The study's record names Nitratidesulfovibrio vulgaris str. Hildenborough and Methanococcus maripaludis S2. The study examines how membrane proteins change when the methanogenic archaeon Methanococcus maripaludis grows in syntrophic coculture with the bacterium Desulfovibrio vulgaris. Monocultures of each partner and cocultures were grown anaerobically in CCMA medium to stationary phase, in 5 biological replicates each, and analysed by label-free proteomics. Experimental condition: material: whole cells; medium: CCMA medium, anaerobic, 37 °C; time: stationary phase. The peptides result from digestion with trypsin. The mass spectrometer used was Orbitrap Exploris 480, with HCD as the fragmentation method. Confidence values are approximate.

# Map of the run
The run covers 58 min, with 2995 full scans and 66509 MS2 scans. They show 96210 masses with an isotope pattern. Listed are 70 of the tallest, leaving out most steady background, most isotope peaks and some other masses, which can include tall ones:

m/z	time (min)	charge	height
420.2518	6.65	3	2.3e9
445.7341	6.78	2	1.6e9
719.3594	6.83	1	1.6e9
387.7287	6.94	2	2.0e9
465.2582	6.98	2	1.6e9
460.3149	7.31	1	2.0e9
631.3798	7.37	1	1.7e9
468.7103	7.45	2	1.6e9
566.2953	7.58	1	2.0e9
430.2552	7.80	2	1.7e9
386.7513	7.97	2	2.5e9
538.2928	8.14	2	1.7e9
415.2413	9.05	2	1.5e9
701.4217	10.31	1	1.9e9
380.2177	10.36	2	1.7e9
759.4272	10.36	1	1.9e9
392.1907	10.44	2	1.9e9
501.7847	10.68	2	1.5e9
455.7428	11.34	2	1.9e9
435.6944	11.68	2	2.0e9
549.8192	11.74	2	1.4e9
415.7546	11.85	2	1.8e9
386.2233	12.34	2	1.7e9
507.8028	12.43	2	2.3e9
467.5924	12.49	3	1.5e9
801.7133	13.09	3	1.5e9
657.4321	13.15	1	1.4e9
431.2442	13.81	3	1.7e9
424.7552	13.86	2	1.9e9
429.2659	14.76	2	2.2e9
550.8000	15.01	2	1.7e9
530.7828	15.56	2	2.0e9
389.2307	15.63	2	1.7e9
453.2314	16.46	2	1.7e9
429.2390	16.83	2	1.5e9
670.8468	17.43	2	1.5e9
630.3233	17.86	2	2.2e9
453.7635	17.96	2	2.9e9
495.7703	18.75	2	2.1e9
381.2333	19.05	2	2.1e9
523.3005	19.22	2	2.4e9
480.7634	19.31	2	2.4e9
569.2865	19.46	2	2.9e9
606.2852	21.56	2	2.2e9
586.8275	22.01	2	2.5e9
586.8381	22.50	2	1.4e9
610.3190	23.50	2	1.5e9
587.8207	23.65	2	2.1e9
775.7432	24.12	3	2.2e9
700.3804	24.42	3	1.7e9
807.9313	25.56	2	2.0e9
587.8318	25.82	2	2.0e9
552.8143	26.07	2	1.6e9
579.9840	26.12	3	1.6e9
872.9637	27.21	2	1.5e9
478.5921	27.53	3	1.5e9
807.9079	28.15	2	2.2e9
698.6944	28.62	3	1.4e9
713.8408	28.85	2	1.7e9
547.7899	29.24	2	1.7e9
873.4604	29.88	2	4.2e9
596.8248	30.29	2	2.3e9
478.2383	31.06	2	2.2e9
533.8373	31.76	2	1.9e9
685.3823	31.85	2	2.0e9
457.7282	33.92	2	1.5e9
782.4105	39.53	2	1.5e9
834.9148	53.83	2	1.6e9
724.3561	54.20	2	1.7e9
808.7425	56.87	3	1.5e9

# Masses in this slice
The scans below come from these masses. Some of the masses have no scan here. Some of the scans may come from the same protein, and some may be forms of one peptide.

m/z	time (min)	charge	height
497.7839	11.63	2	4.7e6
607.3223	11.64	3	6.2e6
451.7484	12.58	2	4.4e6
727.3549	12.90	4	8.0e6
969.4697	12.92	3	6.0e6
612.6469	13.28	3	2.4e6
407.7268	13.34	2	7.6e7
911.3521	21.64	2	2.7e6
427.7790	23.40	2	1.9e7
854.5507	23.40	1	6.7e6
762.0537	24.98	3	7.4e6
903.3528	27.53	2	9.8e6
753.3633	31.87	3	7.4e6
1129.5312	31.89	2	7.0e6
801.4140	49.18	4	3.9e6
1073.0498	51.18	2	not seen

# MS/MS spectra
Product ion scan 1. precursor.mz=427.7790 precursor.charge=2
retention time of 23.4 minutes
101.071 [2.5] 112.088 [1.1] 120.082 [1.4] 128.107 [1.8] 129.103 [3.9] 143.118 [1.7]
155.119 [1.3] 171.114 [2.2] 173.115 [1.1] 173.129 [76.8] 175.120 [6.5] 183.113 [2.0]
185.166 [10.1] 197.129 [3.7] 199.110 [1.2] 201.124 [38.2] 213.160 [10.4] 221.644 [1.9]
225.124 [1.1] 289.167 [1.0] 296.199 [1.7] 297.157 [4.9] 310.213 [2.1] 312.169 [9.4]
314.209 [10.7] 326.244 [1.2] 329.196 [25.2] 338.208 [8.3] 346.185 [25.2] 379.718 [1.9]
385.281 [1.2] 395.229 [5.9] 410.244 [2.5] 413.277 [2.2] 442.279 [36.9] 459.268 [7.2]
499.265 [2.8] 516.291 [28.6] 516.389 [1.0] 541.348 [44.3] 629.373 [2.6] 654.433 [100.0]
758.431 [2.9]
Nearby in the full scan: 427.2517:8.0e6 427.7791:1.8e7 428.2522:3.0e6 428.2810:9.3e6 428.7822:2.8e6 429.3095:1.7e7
Peptide matches:
1) TVLVIPGR, 0.99
From: Smr family protein (DVU_2331, Q729L9, Nitratidesulfovibrio vulgaris)
Fragment matches:
| m/z | ion |
|---|---|
| 112.09 | imm(R-NH3) |
| 173.13 | a2 |
| 175.12 | y1 |
| 183.11 | b2-H2O |
| 185.17 | internal-VL-CO |
| 201.12 | b2 |
| 213.16 | internal-VL |
| 221.64 | y4^2 |
| 296.20 | b3-H2O |
| 310.21 | internal-VIP |
| 312.17 | y3-NH3 |
| 314.21 | b3 |
| 326.24 | internal-LVI |
| 329.20 | y3 |
| 385.28 | a4 |
| 413.28 | b4 |
| 442.28 | y4 |
| 541.35 | y5 |
| 654.43 | y6 |

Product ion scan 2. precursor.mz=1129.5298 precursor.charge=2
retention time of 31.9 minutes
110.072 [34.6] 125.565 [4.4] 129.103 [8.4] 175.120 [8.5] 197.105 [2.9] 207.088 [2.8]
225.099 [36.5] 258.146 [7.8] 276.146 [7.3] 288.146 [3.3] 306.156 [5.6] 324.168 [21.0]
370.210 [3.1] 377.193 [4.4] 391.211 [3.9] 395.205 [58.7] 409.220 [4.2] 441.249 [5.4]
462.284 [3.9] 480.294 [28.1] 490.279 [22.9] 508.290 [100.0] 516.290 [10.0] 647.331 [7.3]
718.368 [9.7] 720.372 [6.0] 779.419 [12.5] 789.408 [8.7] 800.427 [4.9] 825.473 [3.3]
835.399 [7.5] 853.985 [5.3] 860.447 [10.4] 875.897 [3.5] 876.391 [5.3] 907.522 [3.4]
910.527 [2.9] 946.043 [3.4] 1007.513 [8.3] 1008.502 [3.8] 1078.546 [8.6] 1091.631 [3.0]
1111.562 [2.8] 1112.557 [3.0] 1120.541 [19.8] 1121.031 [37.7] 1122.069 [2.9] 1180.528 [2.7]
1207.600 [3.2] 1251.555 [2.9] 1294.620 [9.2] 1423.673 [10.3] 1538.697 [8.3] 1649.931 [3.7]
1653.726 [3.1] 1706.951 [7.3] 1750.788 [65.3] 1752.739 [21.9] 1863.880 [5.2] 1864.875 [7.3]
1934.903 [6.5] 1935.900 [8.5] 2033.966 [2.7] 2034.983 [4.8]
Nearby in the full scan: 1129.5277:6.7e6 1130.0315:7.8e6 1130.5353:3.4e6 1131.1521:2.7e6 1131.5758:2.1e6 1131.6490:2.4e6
Peptide matches:
1) HSVALPDDESEAFAAAMGGVQR, 0.99
From: Smr family protein (DVU_2331, Q729L9, Nitratidesulfovibrio vulgaris)
Fragment matches:
| m/z | ion |
|---|---|
| 110.07 | imm(H) |
| 175.12 | y1 |
| 197.11 | a2 |
| 207.09 | b2-H2O |
| 225.10 | b2 |
| 258.15 | internal-SVA |
| 306.16 | b3-H2O |
| 324.17 | b3 |
| 377.19 | b4-H2O |
| 395.21 | b4 |
| 480.29 | a5 |
| 490.28 | b5-H2O |
| 508.29 | b5 |
| 516.29 | y5 |
| 647.33 | y6 |
| 718.37 | y7 |
| 720.37 | b7 |
| 789.41 | y8 |
| 835.40 | b8 |
| 860.45 | y9 |
| 875.90 | y17^2 |
| 876.39 | y17^2 M+1 |
| 1007.51 | y10 |
| 1078.55 | y11 |
| 1120.54 | p-H2O^2 |
| 1121.03 | p-NH3^2 |
| 1180.53 | b11 |
| 1207.60 | y12 |
| 1251.56 | b12 |
| 1294.62 | y13 |
| 1423.67 | y14 |
| 1538.70 | y15 |
| 1653.73 | y16 |
| 1750.79 | y17 |
| 1863.88 | y18 |
| 1864.88 | y18 M+1 |
| 1934.90 | y19 |
| 1935.90 | y19 M+1 |
| 2033.97 | y20 |
| 2034.98 | y20 M+1 |

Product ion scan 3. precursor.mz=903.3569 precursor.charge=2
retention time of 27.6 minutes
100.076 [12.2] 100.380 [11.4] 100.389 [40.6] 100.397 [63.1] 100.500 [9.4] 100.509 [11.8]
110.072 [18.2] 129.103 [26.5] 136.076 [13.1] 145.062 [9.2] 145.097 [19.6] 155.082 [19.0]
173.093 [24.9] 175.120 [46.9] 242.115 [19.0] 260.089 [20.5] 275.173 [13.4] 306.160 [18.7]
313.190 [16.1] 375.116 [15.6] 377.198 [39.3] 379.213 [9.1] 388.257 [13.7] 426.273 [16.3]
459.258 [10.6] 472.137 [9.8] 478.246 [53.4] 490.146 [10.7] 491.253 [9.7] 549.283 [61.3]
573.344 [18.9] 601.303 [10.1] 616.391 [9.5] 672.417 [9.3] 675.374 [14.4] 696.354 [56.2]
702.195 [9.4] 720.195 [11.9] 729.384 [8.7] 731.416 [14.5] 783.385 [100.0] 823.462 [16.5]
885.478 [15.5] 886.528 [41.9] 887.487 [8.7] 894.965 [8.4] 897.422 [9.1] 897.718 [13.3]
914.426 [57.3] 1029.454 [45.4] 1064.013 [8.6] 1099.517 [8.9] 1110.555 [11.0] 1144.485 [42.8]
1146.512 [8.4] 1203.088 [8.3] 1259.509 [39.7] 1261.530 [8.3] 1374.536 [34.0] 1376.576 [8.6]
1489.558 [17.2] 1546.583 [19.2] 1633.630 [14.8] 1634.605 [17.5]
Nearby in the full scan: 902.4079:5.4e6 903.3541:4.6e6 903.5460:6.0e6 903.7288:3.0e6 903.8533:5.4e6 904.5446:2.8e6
Peptide matches:
1) ATSGDDDDDMSFATAMR, 0.99
From: Smr family protein (DVU_2331, Q729L9, Nitratidesulfovibrio vulgaris)
Fragment matches:
| m/z | ion |
|---|---|
| 145.06 | internal-SG |
| 145.10 | a2 |
| 155.08 | b2-H2O |
| 173.09 | b2 |
| 175.12 | y1 |
| 242.12 | b3-H2O |
| 260.09 | internal-SGD |
| 306.16 | y2 |
| 375.12 | internal-SGDD |
| 377.20 | y3 |
| 478.25 | y4 |
| 549.28 | y5 |
| 696.35 | y6 |
| 783.39 | y7 |
| 914.43 | y8 |
| 1029.45 | y9 |
| 1144.49 | y10 |
| 1259.51 | y11 |
| 1374.54 | y12 |
| 1489.56 | y13 |
| 1546.58 | y14 |
| 1633.63 | y15 |

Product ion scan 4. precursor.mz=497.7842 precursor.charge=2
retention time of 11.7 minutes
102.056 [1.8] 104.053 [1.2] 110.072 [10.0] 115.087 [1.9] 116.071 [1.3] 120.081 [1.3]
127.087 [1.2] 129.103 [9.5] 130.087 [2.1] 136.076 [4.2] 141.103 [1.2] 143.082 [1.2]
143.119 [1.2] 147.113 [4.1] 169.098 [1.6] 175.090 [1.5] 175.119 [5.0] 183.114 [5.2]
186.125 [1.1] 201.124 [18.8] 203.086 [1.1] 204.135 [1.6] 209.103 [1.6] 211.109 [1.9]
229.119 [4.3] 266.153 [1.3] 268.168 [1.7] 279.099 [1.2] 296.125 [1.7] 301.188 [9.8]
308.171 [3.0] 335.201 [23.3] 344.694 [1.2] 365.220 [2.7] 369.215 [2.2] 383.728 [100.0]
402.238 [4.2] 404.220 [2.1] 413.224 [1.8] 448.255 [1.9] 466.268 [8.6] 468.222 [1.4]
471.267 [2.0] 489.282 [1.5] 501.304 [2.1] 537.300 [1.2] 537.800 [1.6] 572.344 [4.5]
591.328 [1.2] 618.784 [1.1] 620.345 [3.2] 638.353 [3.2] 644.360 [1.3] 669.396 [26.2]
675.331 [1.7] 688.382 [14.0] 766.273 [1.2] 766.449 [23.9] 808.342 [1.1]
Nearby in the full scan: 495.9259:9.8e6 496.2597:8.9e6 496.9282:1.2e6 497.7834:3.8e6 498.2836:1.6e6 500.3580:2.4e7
Peptide matches:
1) EVPPAVTPGK, 0.99
From: Smr family protein (DVU_2331, Q729L9, Nitratidesulfovibrio vulgaris)
Fragment matches:
| m/z | ion |
|---|---|
| 102.06 | a1 |
| 129.10 | y1-H2O |
| 130.09 | y1-NH3 |
| 141.10 | internal-PA-CO |
| 147.11 | y1 |
| 169.10 | internal-PA |
| 186.13 | y2-H2O |
| 201.12 | a2 |
| 204.14 | y2 |
| 211.11 | b2-H2O |
| 229.12 | b2 |
| 266.15 | internal-PPA |
| 268.17 | internal-PAV |
| 301.19 | y3 |
| 335.20 | y7^2 |
| 365.22 | internal-VPPA |
| 369.22 | internal-PAVT |
| 383.73 | y8^2 |
| 402.24 | y4 |
| 466.27 | internal-PPAVT |
| 501.30 | y5 |
| 572.34 | y6 |
| 669.40 | y7 |
| 766.45 | y8 |

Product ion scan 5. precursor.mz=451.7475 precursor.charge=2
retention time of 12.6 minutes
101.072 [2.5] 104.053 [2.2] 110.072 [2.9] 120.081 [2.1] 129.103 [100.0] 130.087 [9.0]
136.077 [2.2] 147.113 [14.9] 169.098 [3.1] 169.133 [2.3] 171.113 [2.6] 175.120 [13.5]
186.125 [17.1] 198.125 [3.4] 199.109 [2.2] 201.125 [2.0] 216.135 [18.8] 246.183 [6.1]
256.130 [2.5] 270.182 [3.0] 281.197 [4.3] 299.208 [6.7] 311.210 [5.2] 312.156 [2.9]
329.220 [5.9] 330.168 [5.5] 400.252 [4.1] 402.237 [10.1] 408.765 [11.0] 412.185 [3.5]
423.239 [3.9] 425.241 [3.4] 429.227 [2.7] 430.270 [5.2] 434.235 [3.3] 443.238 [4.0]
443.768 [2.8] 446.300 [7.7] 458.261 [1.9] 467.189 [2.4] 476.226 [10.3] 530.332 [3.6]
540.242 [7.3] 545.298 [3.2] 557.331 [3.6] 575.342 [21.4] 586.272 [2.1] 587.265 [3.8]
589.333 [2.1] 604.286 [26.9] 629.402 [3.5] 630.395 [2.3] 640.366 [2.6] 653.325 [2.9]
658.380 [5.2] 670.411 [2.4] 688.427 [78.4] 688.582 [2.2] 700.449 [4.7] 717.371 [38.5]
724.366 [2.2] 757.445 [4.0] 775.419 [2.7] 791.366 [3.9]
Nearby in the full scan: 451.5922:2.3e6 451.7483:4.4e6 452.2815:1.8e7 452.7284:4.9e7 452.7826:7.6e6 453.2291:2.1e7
Peptide matches:
1) GKIQWDR, 0.99
From: Smr family protein (DVU_2331, Q729L9, Nitratidesulfovibrio vulgaris)
Fragment matches:
| m/z | ion |
|---|---|
| 101.07 | imm(Q) |
| 169.10 | b2-NH3 |
| 175.12 | y1 |
| 186.13 | b2 |
| 281.20 | b3-H2O |
| 299.21 | b3 |
| 423.24 | y6^2 |
| 443.24 | p-NH3^2 |
| 476.23 | y3 |
| 586.27 | y4-H2O |
| 587.27 | y4-NH3 |
| 604.29 | y4 |
| 717.37 | y5 |
Likely co-fragmented peptide: SKIESLVK, charge 2, m/z 452.28; its peaks: y1 147.11, b2 216.14, y2 246.18, b3 329.22, y4 446.30, b4 458.26, b5 545.30, y5 575.34, b6 658.38, y6 688.43, b7 757.45

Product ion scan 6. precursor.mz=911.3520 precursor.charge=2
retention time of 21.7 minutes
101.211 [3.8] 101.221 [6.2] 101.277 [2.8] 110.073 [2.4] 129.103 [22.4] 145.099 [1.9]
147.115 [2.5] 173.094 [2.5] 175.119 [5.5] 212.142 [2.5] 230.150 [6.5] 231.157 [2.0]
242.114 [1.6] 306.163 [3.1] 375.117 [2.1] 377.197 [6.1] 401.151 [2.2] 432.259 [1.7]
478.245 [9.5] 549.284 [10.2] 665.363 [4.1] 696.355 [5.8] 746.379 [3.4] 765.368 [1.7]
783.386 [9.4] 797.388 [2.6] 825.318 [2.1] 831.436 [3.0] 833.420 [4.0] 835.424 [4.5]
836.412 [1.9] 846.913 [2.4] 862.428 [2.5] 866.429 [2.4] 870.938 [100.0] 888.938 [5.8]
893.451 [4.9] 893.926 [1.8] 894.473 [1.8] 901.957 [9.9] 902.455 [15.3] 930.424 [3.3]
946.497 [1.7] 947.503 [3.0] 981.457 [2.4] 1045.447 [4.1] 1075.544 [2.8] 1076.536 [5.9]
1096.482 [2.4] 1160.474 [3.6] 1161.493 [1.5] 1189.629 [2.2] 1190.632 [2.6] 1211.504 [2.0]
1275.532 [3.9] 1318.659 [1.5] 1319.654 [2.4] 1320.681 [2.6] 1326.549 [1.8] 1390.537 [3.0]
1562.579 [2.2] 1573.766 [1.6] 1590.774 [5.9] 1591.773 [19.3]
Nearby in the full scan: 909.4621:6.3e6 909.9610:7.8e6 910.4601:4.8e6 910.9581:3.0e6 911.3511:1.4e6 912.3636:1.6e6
Against scan 3, the neutral mass is about 15.99 Da heavier. Shared peaks include that scan's b2, y1, y2, y3, y4, y5, y6 and y7. Shifted by that mass: scan 3's y8 to 930.42, y9 to 1045.45, y10 to 1160.47, y12 to 1390.54, y14 to 1562.58.
Peptide matches:
1) ATSGDDDDDM[Oxidation]SFATAMR, 0.99
From: Smr family protein (DVU_2331, Q729L9, Nitratidesulfovibrio vulgaris)
Fragment matches:
| m/z | ion |
|---|---|
| 145.10 | a2 |
| 173.09 | b2 |
| 175.12 | y1 |
| 242.11 | b3-H2O |
| 306.16 | y2 |
| 375.12 | internal-SGDD |
| 377.20 | y3 |
| 478.25 | y4 |
| 549.28 | y5 |
| 696.36 | y6 |
| 765.37 | y7-H2O |
| 783.39 | y7 |
| 825.32 | y15^2 |
| 866.43 | y8-CH4SO |
| 930.42 | y8 |
| 981.46 | y9-CH4SO |
| 1045.45 | y9 |
| 1096.48 | y10-CH4SO |
| 1160.47 | y10 |
| 1211.50 | y11-CH4SO |
| 1390.54 | y12 |
| 1562.58 | y14 |

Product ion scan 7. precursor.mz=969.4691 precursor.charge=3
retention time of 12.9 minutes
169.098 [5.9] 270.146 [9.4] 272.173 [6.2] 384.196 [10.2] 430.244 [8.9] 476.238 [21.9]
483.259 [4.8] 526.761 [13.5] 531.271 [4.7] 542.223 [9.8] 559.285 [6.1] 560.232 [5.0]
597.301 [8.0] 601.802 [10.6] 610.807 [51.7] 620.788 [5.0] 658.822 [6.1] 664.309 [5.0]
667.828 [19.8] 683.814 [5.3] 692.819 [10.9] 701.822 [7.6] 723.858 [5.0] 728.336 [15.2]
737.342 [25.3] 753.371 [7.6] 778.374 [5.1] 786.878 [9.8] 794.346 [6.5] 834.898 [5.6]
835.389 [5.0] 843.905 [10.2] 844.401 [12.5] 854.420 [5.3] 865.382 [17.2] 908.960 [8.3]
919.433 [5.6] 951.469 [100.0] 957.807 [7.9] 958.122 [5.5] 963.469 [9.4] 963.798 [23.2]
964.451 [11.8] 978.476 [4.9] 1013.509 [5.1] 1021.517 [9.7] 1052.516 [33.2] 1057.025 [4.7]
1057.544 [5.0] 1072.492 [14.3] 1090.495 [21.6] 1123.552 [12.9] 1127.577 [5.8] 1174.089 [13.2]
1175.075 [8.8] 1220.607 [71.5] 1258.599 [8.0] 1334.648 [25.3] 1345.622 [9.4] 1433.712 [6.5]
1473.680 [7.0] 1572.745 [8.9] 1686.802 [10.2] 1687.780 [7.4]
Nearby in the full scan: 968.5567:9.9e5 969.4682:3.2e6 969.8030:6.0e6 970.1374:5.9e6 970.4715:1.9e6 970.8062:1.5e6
Peptide matches:
1) EGGASGTPHAPQPASGAVNPATPTGHEGTPR, 0.99
From: Smr family protein (DVU_2331, Q729L9, Nitratidesulfovibrio vulgaris)
Fragment matches:
| m/z | ion |
|---|---|
| 169.10 | internal-AP |
| 270.15 | internal-PAT |
| 272.17 | y2 |
| 430.24 | y4 |
| 476.24 | y9^2 |
| 483.26 | internal-PASGAV |
| 526.76 | y10^2 |
| 531.27 | internal-PHAPQ |
| 542.22 | b7-H2O |
| 559.29 | y5 |
| 560.23 | b7 |
| 601.80 | y12-H2O^2 |
| 610.81 | y12^2 |
| 620.79 | b14-H2O^2 |
| 658.82 | y13-H2O^2 |
| 664.31 | b15-H2O^2 |
| 667.83 | y13^2 |
| 692.82 | b16-H2O^2 |
| 701.82 | b16^2 |
| 728.34 | b17-H2O^2 |
| 737.34 | b17^2 |
| 753.37 | y7 |
| 778.37 | b18-NH3^2 |
| 786.88 | b18^2 |
| 794.35 | b9 |
| 834.90 | b19-H2O^2 |
| 835.39 | b19-NH3^2 |
| 843.91 | b19^2 |
| 844.40 | b19^2 M+1 |
| 854.42 | y8 |
| 865.38 | b10 |
| 908.96 | y19^2 |
| 919.43 | b21-NH3^2 |
| 951.47 | y9 |
| 963.47 | p-H2O^3 |
| 963.80 | p-NH3^3 |
| 978.48 | b22^2 |
| 1021.52 | y21^2 |
| 1052.52 | y10 |
| 1057.03 | y22^2 |
| 1072.49 | b12-H2O |
| 1090.50 | b12 |
| 1123.55 | y11 |
| 1174.09 | y24^2 |
| 1220.61 | y12 |
| 1258.60 | b14 |
| 1334.65 | y13 |
| 1345.62 | b15 |
| 1433.71 | y14 |
| 1473.68 | b17 |
| 1572.75 | b18 |
| 1686.80 | b19 |

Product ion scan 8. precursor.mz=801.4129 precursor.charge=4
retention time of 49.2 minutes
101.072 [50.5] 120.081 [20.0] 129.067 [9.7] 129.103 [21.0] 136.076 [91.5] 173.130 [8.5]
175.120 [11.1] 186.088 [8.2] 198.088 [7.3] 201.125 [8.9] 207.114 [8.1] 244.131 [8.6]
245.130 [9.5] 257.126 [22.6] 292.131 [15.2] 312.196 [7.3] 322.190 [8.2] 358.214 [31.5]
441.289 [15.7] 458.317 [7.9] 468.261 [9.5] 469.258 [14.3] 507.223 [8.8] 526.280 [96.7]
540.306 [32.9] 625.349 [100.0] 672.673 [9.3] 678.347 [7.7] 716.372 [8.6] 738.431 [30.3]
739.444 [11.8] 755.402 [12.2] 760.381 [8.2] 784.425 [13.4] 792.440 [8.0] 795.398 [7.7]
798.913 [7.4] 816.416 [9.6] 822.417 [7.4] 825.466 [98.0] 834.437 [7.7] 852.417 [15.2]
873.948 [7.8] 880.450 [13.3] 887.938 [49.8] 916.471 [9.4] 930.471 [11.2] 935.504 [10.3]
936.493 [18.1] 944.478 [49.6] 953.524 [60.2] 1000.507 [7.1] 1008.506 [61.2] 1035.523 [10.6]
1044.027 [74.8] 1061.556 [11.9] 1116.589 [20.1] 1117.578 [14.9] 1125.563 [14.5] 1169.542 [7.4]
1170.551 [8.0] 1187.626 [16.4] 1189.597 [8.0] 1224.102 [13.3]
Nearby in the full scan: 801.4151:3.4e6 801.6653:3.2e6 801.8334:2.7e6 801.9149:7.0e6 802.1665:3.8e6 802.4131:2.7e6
Peptide matches:
1) AGQYSPEAHLDLHGLNALQAYQSLVGFFR, 0.99
From: Smr family protein (DVU_2331, Q729L9, Nitratidesulfovibrio vulgaris)
Fragment matches:
| m/z | ion |
|---|---|
| 101.07 | a2 |
| 120.08 | imm(F) |
| 129.07 | b2 |
| 136.08 | imm(Y) |
| 173.13 | internal-SL-CO |
| 175.12 | y1 |
| 186.09 | internal-GQ |
| 201.13 | internal-SL |
| 257.13 | b3 |
| 292.13 | internal-QY |
| 322.19 | y2 |
| 468.26 | y8-H2O^2 |
| 469.26 | y3 |
| 507.22 | b5 |
| 526.28 | y4 |
| 625.35 | y5 |
| 672.67 | b19^3 |
| 738.43 | y6 |
| 795.40 | b15^2 |
| 798.91 | y14-NH3^2 |
| 825.47 | y7 |
| 852.42 | b16^2 |
| 887.94 | b17^2 |
| 936.49 | y8-NH3 |
| 944.48 | b18^2 |
| 953.52 | y8 |
| 1008.51 | b19^2 |
| 1044.03 | b20^2 |
| 1116.59 | y9 |
| 1125.56 | b21^2 |
| 1187.63 | y10 |
| 1189.60 | b22^2 |
| 1224.10 | b23-H2O^2 |

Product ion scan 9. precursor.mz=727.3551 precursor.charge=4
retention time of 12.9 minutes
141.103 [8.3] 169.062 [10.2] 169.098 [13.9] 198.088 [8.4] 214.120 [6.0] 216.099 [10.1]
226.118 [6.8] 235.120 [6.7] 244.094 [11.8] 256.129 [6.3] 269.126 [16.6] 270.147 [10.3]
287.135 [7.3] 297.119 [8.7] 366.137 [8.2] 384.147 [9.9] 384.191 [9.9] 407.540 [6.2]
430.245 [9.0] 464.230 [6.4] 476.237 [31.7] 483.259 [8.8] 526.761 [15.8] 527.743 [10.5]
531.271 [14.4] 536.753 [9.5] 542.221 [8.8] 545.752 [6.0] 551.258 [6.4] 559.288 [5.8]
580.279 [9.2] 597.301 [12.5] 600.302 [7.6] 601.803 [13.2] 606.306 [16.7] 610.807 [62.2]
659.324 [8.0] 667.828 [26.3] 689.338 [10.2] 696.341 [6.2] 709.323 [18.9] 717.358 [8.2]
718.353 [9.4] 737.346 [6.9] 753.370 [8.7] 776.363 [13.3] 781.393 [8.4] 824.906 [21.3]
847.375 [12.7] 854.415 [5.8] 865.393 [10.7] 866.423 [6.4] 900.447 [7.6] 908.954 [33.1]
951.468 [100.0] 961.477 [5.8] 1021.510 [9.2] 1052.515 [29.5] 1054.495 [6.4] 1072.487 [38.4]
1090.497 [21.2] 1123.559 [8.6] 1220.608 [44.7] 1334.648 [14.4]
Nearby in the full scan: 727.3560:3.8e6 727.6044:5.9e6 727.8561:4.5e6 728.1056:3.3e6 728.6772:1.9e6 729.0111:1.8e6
Same neutral mass as scan 7, at another charge and at about the same time. Recurring here: that scan's y10^2, y11, y12, y12^2, y13, y13^2, y19^2 and y21^2.
Peptide matches:
1) EGGASGTPHAPQPASGAVNPATPTGHEGTPR, 0.99
From: Smr family protein (DVU_2331, Q729L9, Nitratidesulfovibrio vulgaris)
Fragment matches:
| m/z | ion |
|---|---|
| 141.10 | internal-AP-CO |
| 169.06 | b2-H2O |
| 169.10 | internal-AP |
| 214.12 | internal-VN |
| 216.10 | a3 |
| 226.12 | internal-PQ |
| 235.12 | internal-PH |
| 244.09 | b3 |
| 256.13 | internal-GTP |
| 270.15 | internal-PAT |
| 287.14 | internal-ASGA |
| 297.12 | b4-H2O |
| 384.19 | internal-QPAS |
| 407.54 | y12^3 |
| 430.25 | y4 |
| 476.24 | y9^2 |
| 483.26 | internal-PASGAV |
| 526.76 | y10^2 |
| 531.27 | internal-PHAPQ |
| 542.22 | b7-H2O |
| 545.75 | b12^2 |
| 559.29 | y5 |
| 601.80 | y12-H2O^2 |
| 606.31 | y19^3 |
| 610.81 | y12^2 |
| 667.83 | y13^2 |
| 696.34 | y6 |
| 717.36 | y14^2 |
| 737.35 | b17^2 |
| 753.37 | y7 |
| 781.39 | y16^2 |
| 824.91 | y17^2 |
| 847.38 | b10-H2O |
| 854.42 | y8 |
| 900.45 | y19-NH3^2 |
| 908.95 | y19^2 |
| 951.47 | y9 |
| 1021.51 | y21^2 |
| 1052.52 | y10 |
| 1072.49 | b12-H2O |
| 1090.50 | b12 |
| 1123.56 | y11 |
| 1220.61 | y12 |
| 1334.65 | y13 |

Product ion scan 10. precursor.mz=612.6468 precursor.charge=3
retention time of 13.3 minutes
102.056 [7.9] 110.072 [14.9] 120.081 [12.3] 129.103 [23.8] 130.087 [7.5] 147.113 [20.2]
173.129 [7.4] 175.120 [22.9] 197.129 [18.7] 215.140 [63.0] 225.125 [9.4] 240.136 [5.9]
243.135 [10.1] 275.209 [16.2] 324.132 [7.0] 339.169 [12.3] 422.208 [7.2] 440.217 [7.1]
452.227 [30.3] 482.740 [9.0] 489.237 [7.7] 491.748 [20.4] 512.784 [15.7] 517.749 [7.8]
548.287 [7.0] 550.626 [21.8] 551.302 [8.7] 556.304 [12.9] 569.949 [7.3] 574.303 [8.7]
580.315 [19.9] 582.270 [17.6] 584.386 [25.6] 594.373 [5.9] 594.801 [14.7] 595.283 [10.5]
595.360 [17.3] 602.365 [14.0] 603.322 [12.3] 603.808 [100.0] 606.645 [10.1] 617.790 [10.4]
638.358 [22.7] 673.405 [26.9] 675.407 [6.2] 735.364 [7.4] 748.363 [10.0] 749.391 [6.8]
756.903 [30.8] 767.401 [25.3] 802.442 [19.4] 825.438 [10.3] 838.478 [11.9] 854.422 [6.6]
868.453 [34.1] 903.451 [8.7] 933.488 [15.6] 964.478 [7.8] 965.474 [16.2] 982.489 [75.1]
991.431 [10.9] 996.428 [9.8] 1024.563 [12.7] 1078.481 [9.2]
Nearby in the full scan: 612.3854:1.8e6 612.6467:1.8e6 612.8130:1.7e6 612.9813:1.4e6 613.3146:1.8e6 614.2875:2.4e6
Peptide matches:
1) DAHGRPTPAMEAALRDK, 0.99
From: Smr family protein (DVU_2331, Q729L9, Nitratidesulfovibrio vulgaris)
Fragment matches:
| m/z | ion |
|---|---|
| 102.06 | imm(E) |
| 110.07 | imm(H) |
| 129.10 | y1-H2O |
| 130.09 | y1-NH3 |
| 147.11 | y1 |
| 324.13 | b3 |
| 452.23 | b9^2 |
| 517.75 | b10^2 |
| 550.63 | y15^3 |
| 574.30 | y16^3 |
| 582.27 | b11^2 |
| 602.37 | y5 |
| 606.65 | p-H2O^3 |
| 617.79 | b12^2 |
| 673.41 | y6 |
| 735.36 | b7 |
| 756.90 | y14^2 |
| 802.44 | y7 |
| 825.44 | y15^2 |
| 903.45 | b9 |
| 933.49 | y8 |

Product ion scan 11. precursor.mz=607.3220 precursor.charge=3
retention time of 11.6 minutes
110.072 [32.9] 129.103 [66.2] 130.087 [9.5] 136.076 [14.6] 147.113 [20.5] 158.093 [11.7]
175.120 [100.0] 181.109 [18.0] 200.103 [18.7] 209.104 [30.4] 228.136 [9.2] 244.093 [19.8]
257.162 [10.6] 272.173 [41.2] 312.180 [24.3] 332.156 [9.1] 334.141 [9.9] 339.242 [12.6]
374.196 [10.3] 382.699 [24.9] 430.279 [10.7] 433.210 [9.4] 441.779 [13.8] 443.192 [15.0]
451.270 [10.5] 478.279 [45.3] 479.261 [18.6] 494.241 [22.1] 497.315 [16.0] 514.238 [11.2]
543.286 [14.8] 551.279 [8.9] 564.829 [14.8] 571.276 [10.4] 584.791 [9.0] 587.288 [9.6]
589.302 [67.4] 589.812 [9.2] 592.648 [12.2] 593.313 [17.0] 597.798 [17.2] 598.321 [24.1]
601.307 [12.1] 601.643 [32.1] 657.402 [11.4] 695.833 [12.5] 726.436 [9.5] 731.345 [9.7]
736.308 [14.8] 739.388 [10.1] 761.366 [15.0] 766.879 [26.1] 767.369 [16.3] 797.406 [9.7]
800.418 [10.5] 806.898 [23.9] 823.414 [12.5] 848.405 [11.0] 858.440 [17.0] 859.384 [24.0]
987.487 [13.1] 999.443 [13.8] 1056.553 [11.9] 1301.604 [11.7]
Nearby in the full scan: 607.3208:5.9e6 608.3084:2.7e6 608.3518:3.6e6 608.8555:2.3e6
Peptide matches:
1) ARDAHGRPTPAMEAALR, 0.99
From: Smr family protein (DVU_2331, Q729L9, Nitratidesulfovibrio vulgaris)
Fragment matches:
| m/z | ion |
|---|---|
| 110.07 | imm(H) |
| 158.09 | y1-NH3 |
| 175.12 | y1 |
| 382.70 | b7^2 |
| 430.28 | y4 |
| 551.28 | b5 |
| 598.32 | y11-NH3^2 |
| 601.31 | p-H2O^3 |
| 601.64 | p-NH3^3 |
| 695.83 | b13^2 |
| 731.35 | b14^2 |
| 739.39 | y14^2 |
| 766.88 | b15^2 |
| 823.41 | b16^2 |
| 858.44 | y8 |
| 1056.55 | y10 |

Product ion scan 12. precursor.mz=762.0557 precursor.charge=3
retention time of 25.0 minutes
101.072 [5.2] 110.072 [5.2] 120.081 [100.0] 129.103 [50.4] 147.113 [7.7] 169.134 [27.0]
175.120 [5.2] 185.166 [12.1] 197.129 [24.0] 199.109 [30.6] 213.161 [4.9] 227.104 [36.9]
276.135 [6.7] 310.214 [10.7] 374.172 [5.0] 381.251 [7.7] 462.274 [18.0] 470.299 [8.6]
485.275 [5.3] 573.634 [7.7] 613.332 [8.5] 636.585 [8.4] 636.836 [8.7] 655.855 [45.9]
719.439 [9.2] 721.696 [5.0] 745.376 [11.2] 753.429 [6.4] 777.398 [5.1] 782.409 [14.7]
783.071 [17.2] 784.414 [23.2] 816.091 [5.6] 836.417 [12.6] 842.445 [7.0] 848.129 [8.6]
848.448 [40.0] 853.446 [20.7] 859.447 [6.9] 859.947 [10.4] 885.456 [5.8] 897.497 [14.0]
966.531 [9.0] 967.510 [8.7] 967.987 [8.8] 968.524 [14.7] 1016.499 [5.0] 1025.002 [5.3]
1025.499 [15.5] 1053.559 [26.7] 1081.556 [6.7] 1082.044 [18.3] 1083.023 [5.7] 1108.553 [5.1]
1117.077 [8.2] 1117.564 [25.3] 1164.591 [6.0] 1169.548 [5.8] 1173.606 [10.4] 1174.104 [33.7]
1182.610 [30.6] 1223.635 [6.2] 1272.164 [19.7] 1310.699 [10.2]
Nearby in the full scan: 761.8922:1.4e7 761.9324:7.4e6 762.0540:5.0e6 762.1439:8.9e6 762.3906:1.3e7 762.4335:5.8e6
Peptide matches:
1) DKAGIQPADEGSFALGQHPAFK, 0.90
From: Smr family protein (DVU_2331, Q729L9, Nitratidesulfovibrio vulgaris)
Fragment matches:
| m/z | ion |
|---|---|
| 101.07 | imm(Q) |
| 110.07 | imm(H) |
| 120.08 | imm(F) |
| 129.10 | y1-H2O |
| 147.11 | y1 |
| 227.10 | b2-NH3 |
| 462.27 | y4 |
| 485.28 | b5 |
| 613.33 | b6 |
| 784.41 | y7 |
| 836.42 | y16^2 |
| 897.50 | y8 |
| 1025.50 | b10 |
| 1169.55 | b12 |

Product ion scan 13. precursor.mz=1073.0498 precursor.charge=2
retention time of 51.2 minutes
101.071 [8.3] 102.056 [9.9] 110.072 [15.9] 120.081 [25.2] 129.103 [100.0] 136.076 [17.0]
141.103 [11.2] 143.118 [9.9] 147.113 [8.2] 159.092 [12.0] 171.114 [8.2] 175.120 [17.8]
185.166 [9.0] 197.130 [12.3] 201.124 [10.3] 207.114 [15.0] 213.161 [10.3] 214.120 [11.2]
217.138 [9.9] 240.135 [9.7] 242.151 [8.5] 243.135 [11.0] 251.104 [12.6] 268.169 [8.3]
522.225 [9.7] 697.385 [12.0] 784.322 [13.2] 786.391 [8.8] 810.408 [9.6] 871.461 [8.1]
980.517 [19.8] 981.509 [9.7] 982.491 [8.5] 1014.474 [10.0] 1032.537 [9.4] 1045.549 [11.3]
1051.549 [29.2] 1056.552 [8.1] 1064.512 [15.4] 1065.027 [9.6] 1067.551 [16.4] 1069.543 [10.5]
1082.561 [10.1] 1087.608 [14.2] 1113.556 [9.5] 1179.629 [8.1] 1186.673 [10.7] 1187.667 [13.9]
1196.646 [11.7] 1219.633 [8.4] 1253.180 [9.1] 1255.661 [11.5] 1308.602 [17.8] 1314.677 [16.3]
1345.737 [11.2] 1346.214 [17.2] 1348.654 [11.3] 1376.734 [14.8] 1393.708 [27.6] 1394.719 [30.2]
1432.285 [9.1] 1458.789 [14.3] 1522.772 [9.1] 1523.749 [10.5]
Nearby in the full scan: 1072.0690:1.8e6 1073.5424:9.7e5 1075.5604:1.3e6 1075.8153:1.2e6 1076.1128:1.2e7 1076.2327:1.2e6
Peptide matches: unknown

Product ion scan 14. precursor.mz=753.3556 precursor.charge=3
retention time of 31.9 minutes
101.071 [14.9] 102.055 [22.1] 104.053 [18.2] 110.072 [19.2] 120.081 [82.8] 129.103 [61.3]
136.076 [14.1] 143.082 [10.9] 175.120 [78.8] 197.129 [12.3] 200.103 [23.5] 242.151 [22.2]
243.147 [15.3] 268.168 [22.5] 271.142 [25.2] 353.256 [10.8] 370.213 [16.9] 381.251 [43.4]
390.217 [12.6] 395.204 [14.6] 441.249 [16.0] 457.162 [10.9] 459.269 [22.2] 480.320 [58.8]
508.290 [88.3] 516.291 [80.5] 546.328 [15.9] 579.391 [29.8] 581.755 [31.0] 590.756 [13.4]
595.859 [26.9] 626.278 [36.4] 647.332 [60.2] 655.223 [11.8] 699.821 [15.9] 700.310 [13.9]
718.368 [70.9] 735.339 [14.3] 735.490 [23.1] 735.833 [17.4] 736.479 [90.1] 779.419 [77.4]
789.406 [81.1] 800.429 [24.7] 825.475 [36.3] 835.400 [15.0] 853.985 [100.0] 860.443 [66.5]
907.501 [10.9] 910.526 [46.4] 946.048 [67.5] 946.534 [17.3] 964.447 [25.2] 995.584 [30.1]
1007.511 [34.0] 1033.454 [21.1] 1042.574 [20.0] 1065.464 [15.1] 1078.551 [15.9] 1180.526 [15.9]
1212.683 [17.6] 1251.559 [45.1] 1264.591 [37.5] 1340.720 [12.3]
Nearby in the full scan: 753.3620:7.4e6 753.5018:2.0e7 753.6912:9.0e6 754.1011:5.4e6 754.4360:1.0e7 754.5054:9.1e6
Same neutral mass as scan 2, at another charge and at about the same time. Recurring here: that scan's y1, y5, y6, y7, y8, y9, y10 and y11.
Peptide matches:
1) HSVALPDDESEAFAAAMGGVQR, 0.99
From: Smr family protein (DVU_2331, Q729L9, Nitratidesulfovibrio vulgaris)
Fragment matches:
| m/z | ion |
|---|---|
| 101.07 | imm(Q) |
| 102.06 | imm(E) |
| 104.05 | imm(M) |
| 110.07 | imm(H) |
| 120.08 | imm(F) |
| 175.12 | y1 |
| 381.25 | internal-VALP |
| 395.20 | b4 |
| 457.16 | internal-PDDE |
| 459.27 | y4 |
| 508.29 | b5 |
| 516.29 | y5 |
| 581.76 | b11-H2O^2 |
| 590.76 | b11^2 |
| 626.28 | b12^2 |
| 647.33 | y6 |
| 699.82 | b13^2 |
| 718.37 | y7 |
| 735.34 | b14^2 |
| 789.41 | y8 |
| 835.40 | b8 |
| 860.44 | y9 |
| 964.45 | b9 |
| 1007.51 | y10 |
| 1033.45 | b10-H2O |
| 1078.55 | y11 |
| 1180.53 | b11 |
| 1251.56 | b12 |
Likely co-fragmented peptide: AAGAVAIGPVLQGLNKPVNDLSR, charge 3, m/z 754.10; its peaks: b2 143.08, b3 200.10, b4 271.14, b5 370.21, b6 441.25, y7 800.43, y9 1042.57

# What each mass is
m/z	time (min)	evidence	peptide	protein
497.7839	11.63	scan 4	EVPPAVTPGK	Smr family protein (Q729L9)
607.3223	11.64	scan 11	ARDAHGRPTPAMEAALR	Smr family protein (Q729L9)
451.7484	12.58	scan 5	GKIQWDR	Smr family protein (Q729L9)
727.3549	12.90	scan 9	EGGASGTPHAPQPASGAVNPATPTGHEGTPR	Smr family protein (Q729L9)
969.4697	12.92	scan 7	EGGASGTPHAPQPASGAVNPATPTGHEGTPR	Smr family protein (Q729L9)
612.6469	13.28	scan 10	DAHGRPTPAMEAALRDK	Smr family protein (Q729L9)
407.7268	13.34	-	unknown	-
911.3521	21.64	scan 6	ATSGDDDDDM[Oxidation]SFATAMR	Smr family protein (Q729L9)
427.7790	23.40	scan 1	TVLVIPGR	Smr family protein (Q729L9)
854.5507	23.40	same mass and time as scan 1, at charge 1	TVLVIPGR	Smr family protein (Q729L9)
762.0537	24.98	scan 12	DKAGIQPADEGSFALGQHPAFK	Smr family protein (Q729L9)
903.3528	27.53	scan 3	ATSGDDDDDMSFATAMR	Smr family protein (Q729L9)
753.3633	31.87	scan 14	HSVALPDDESEAFAAAMGGVQR	Smr family protein (Q729L9)
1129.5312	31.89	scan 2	HSVALPDDESEAFAAAMGGVQR	Smr family protein (Q729L9)
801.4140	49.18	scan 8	AGQYSPEAHLDLHGLNALQAYQSLVGFFR	Smr family protein (Q729L9)
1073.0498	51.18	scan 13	unknown	-

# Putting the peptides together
- Scans 1, 2, 3, 4, 5, 6, 7, 8, 9, 10, 11, 12 and 14: 10 peptides of Smr family protein (DVU_2331, Q729L9, Nitratidesulfovibrio vulgaris). These scans cover residues 39-60, 83-152, 213-229, 240-249, 294-322, 331-338 and 394-400 of its 409 residues.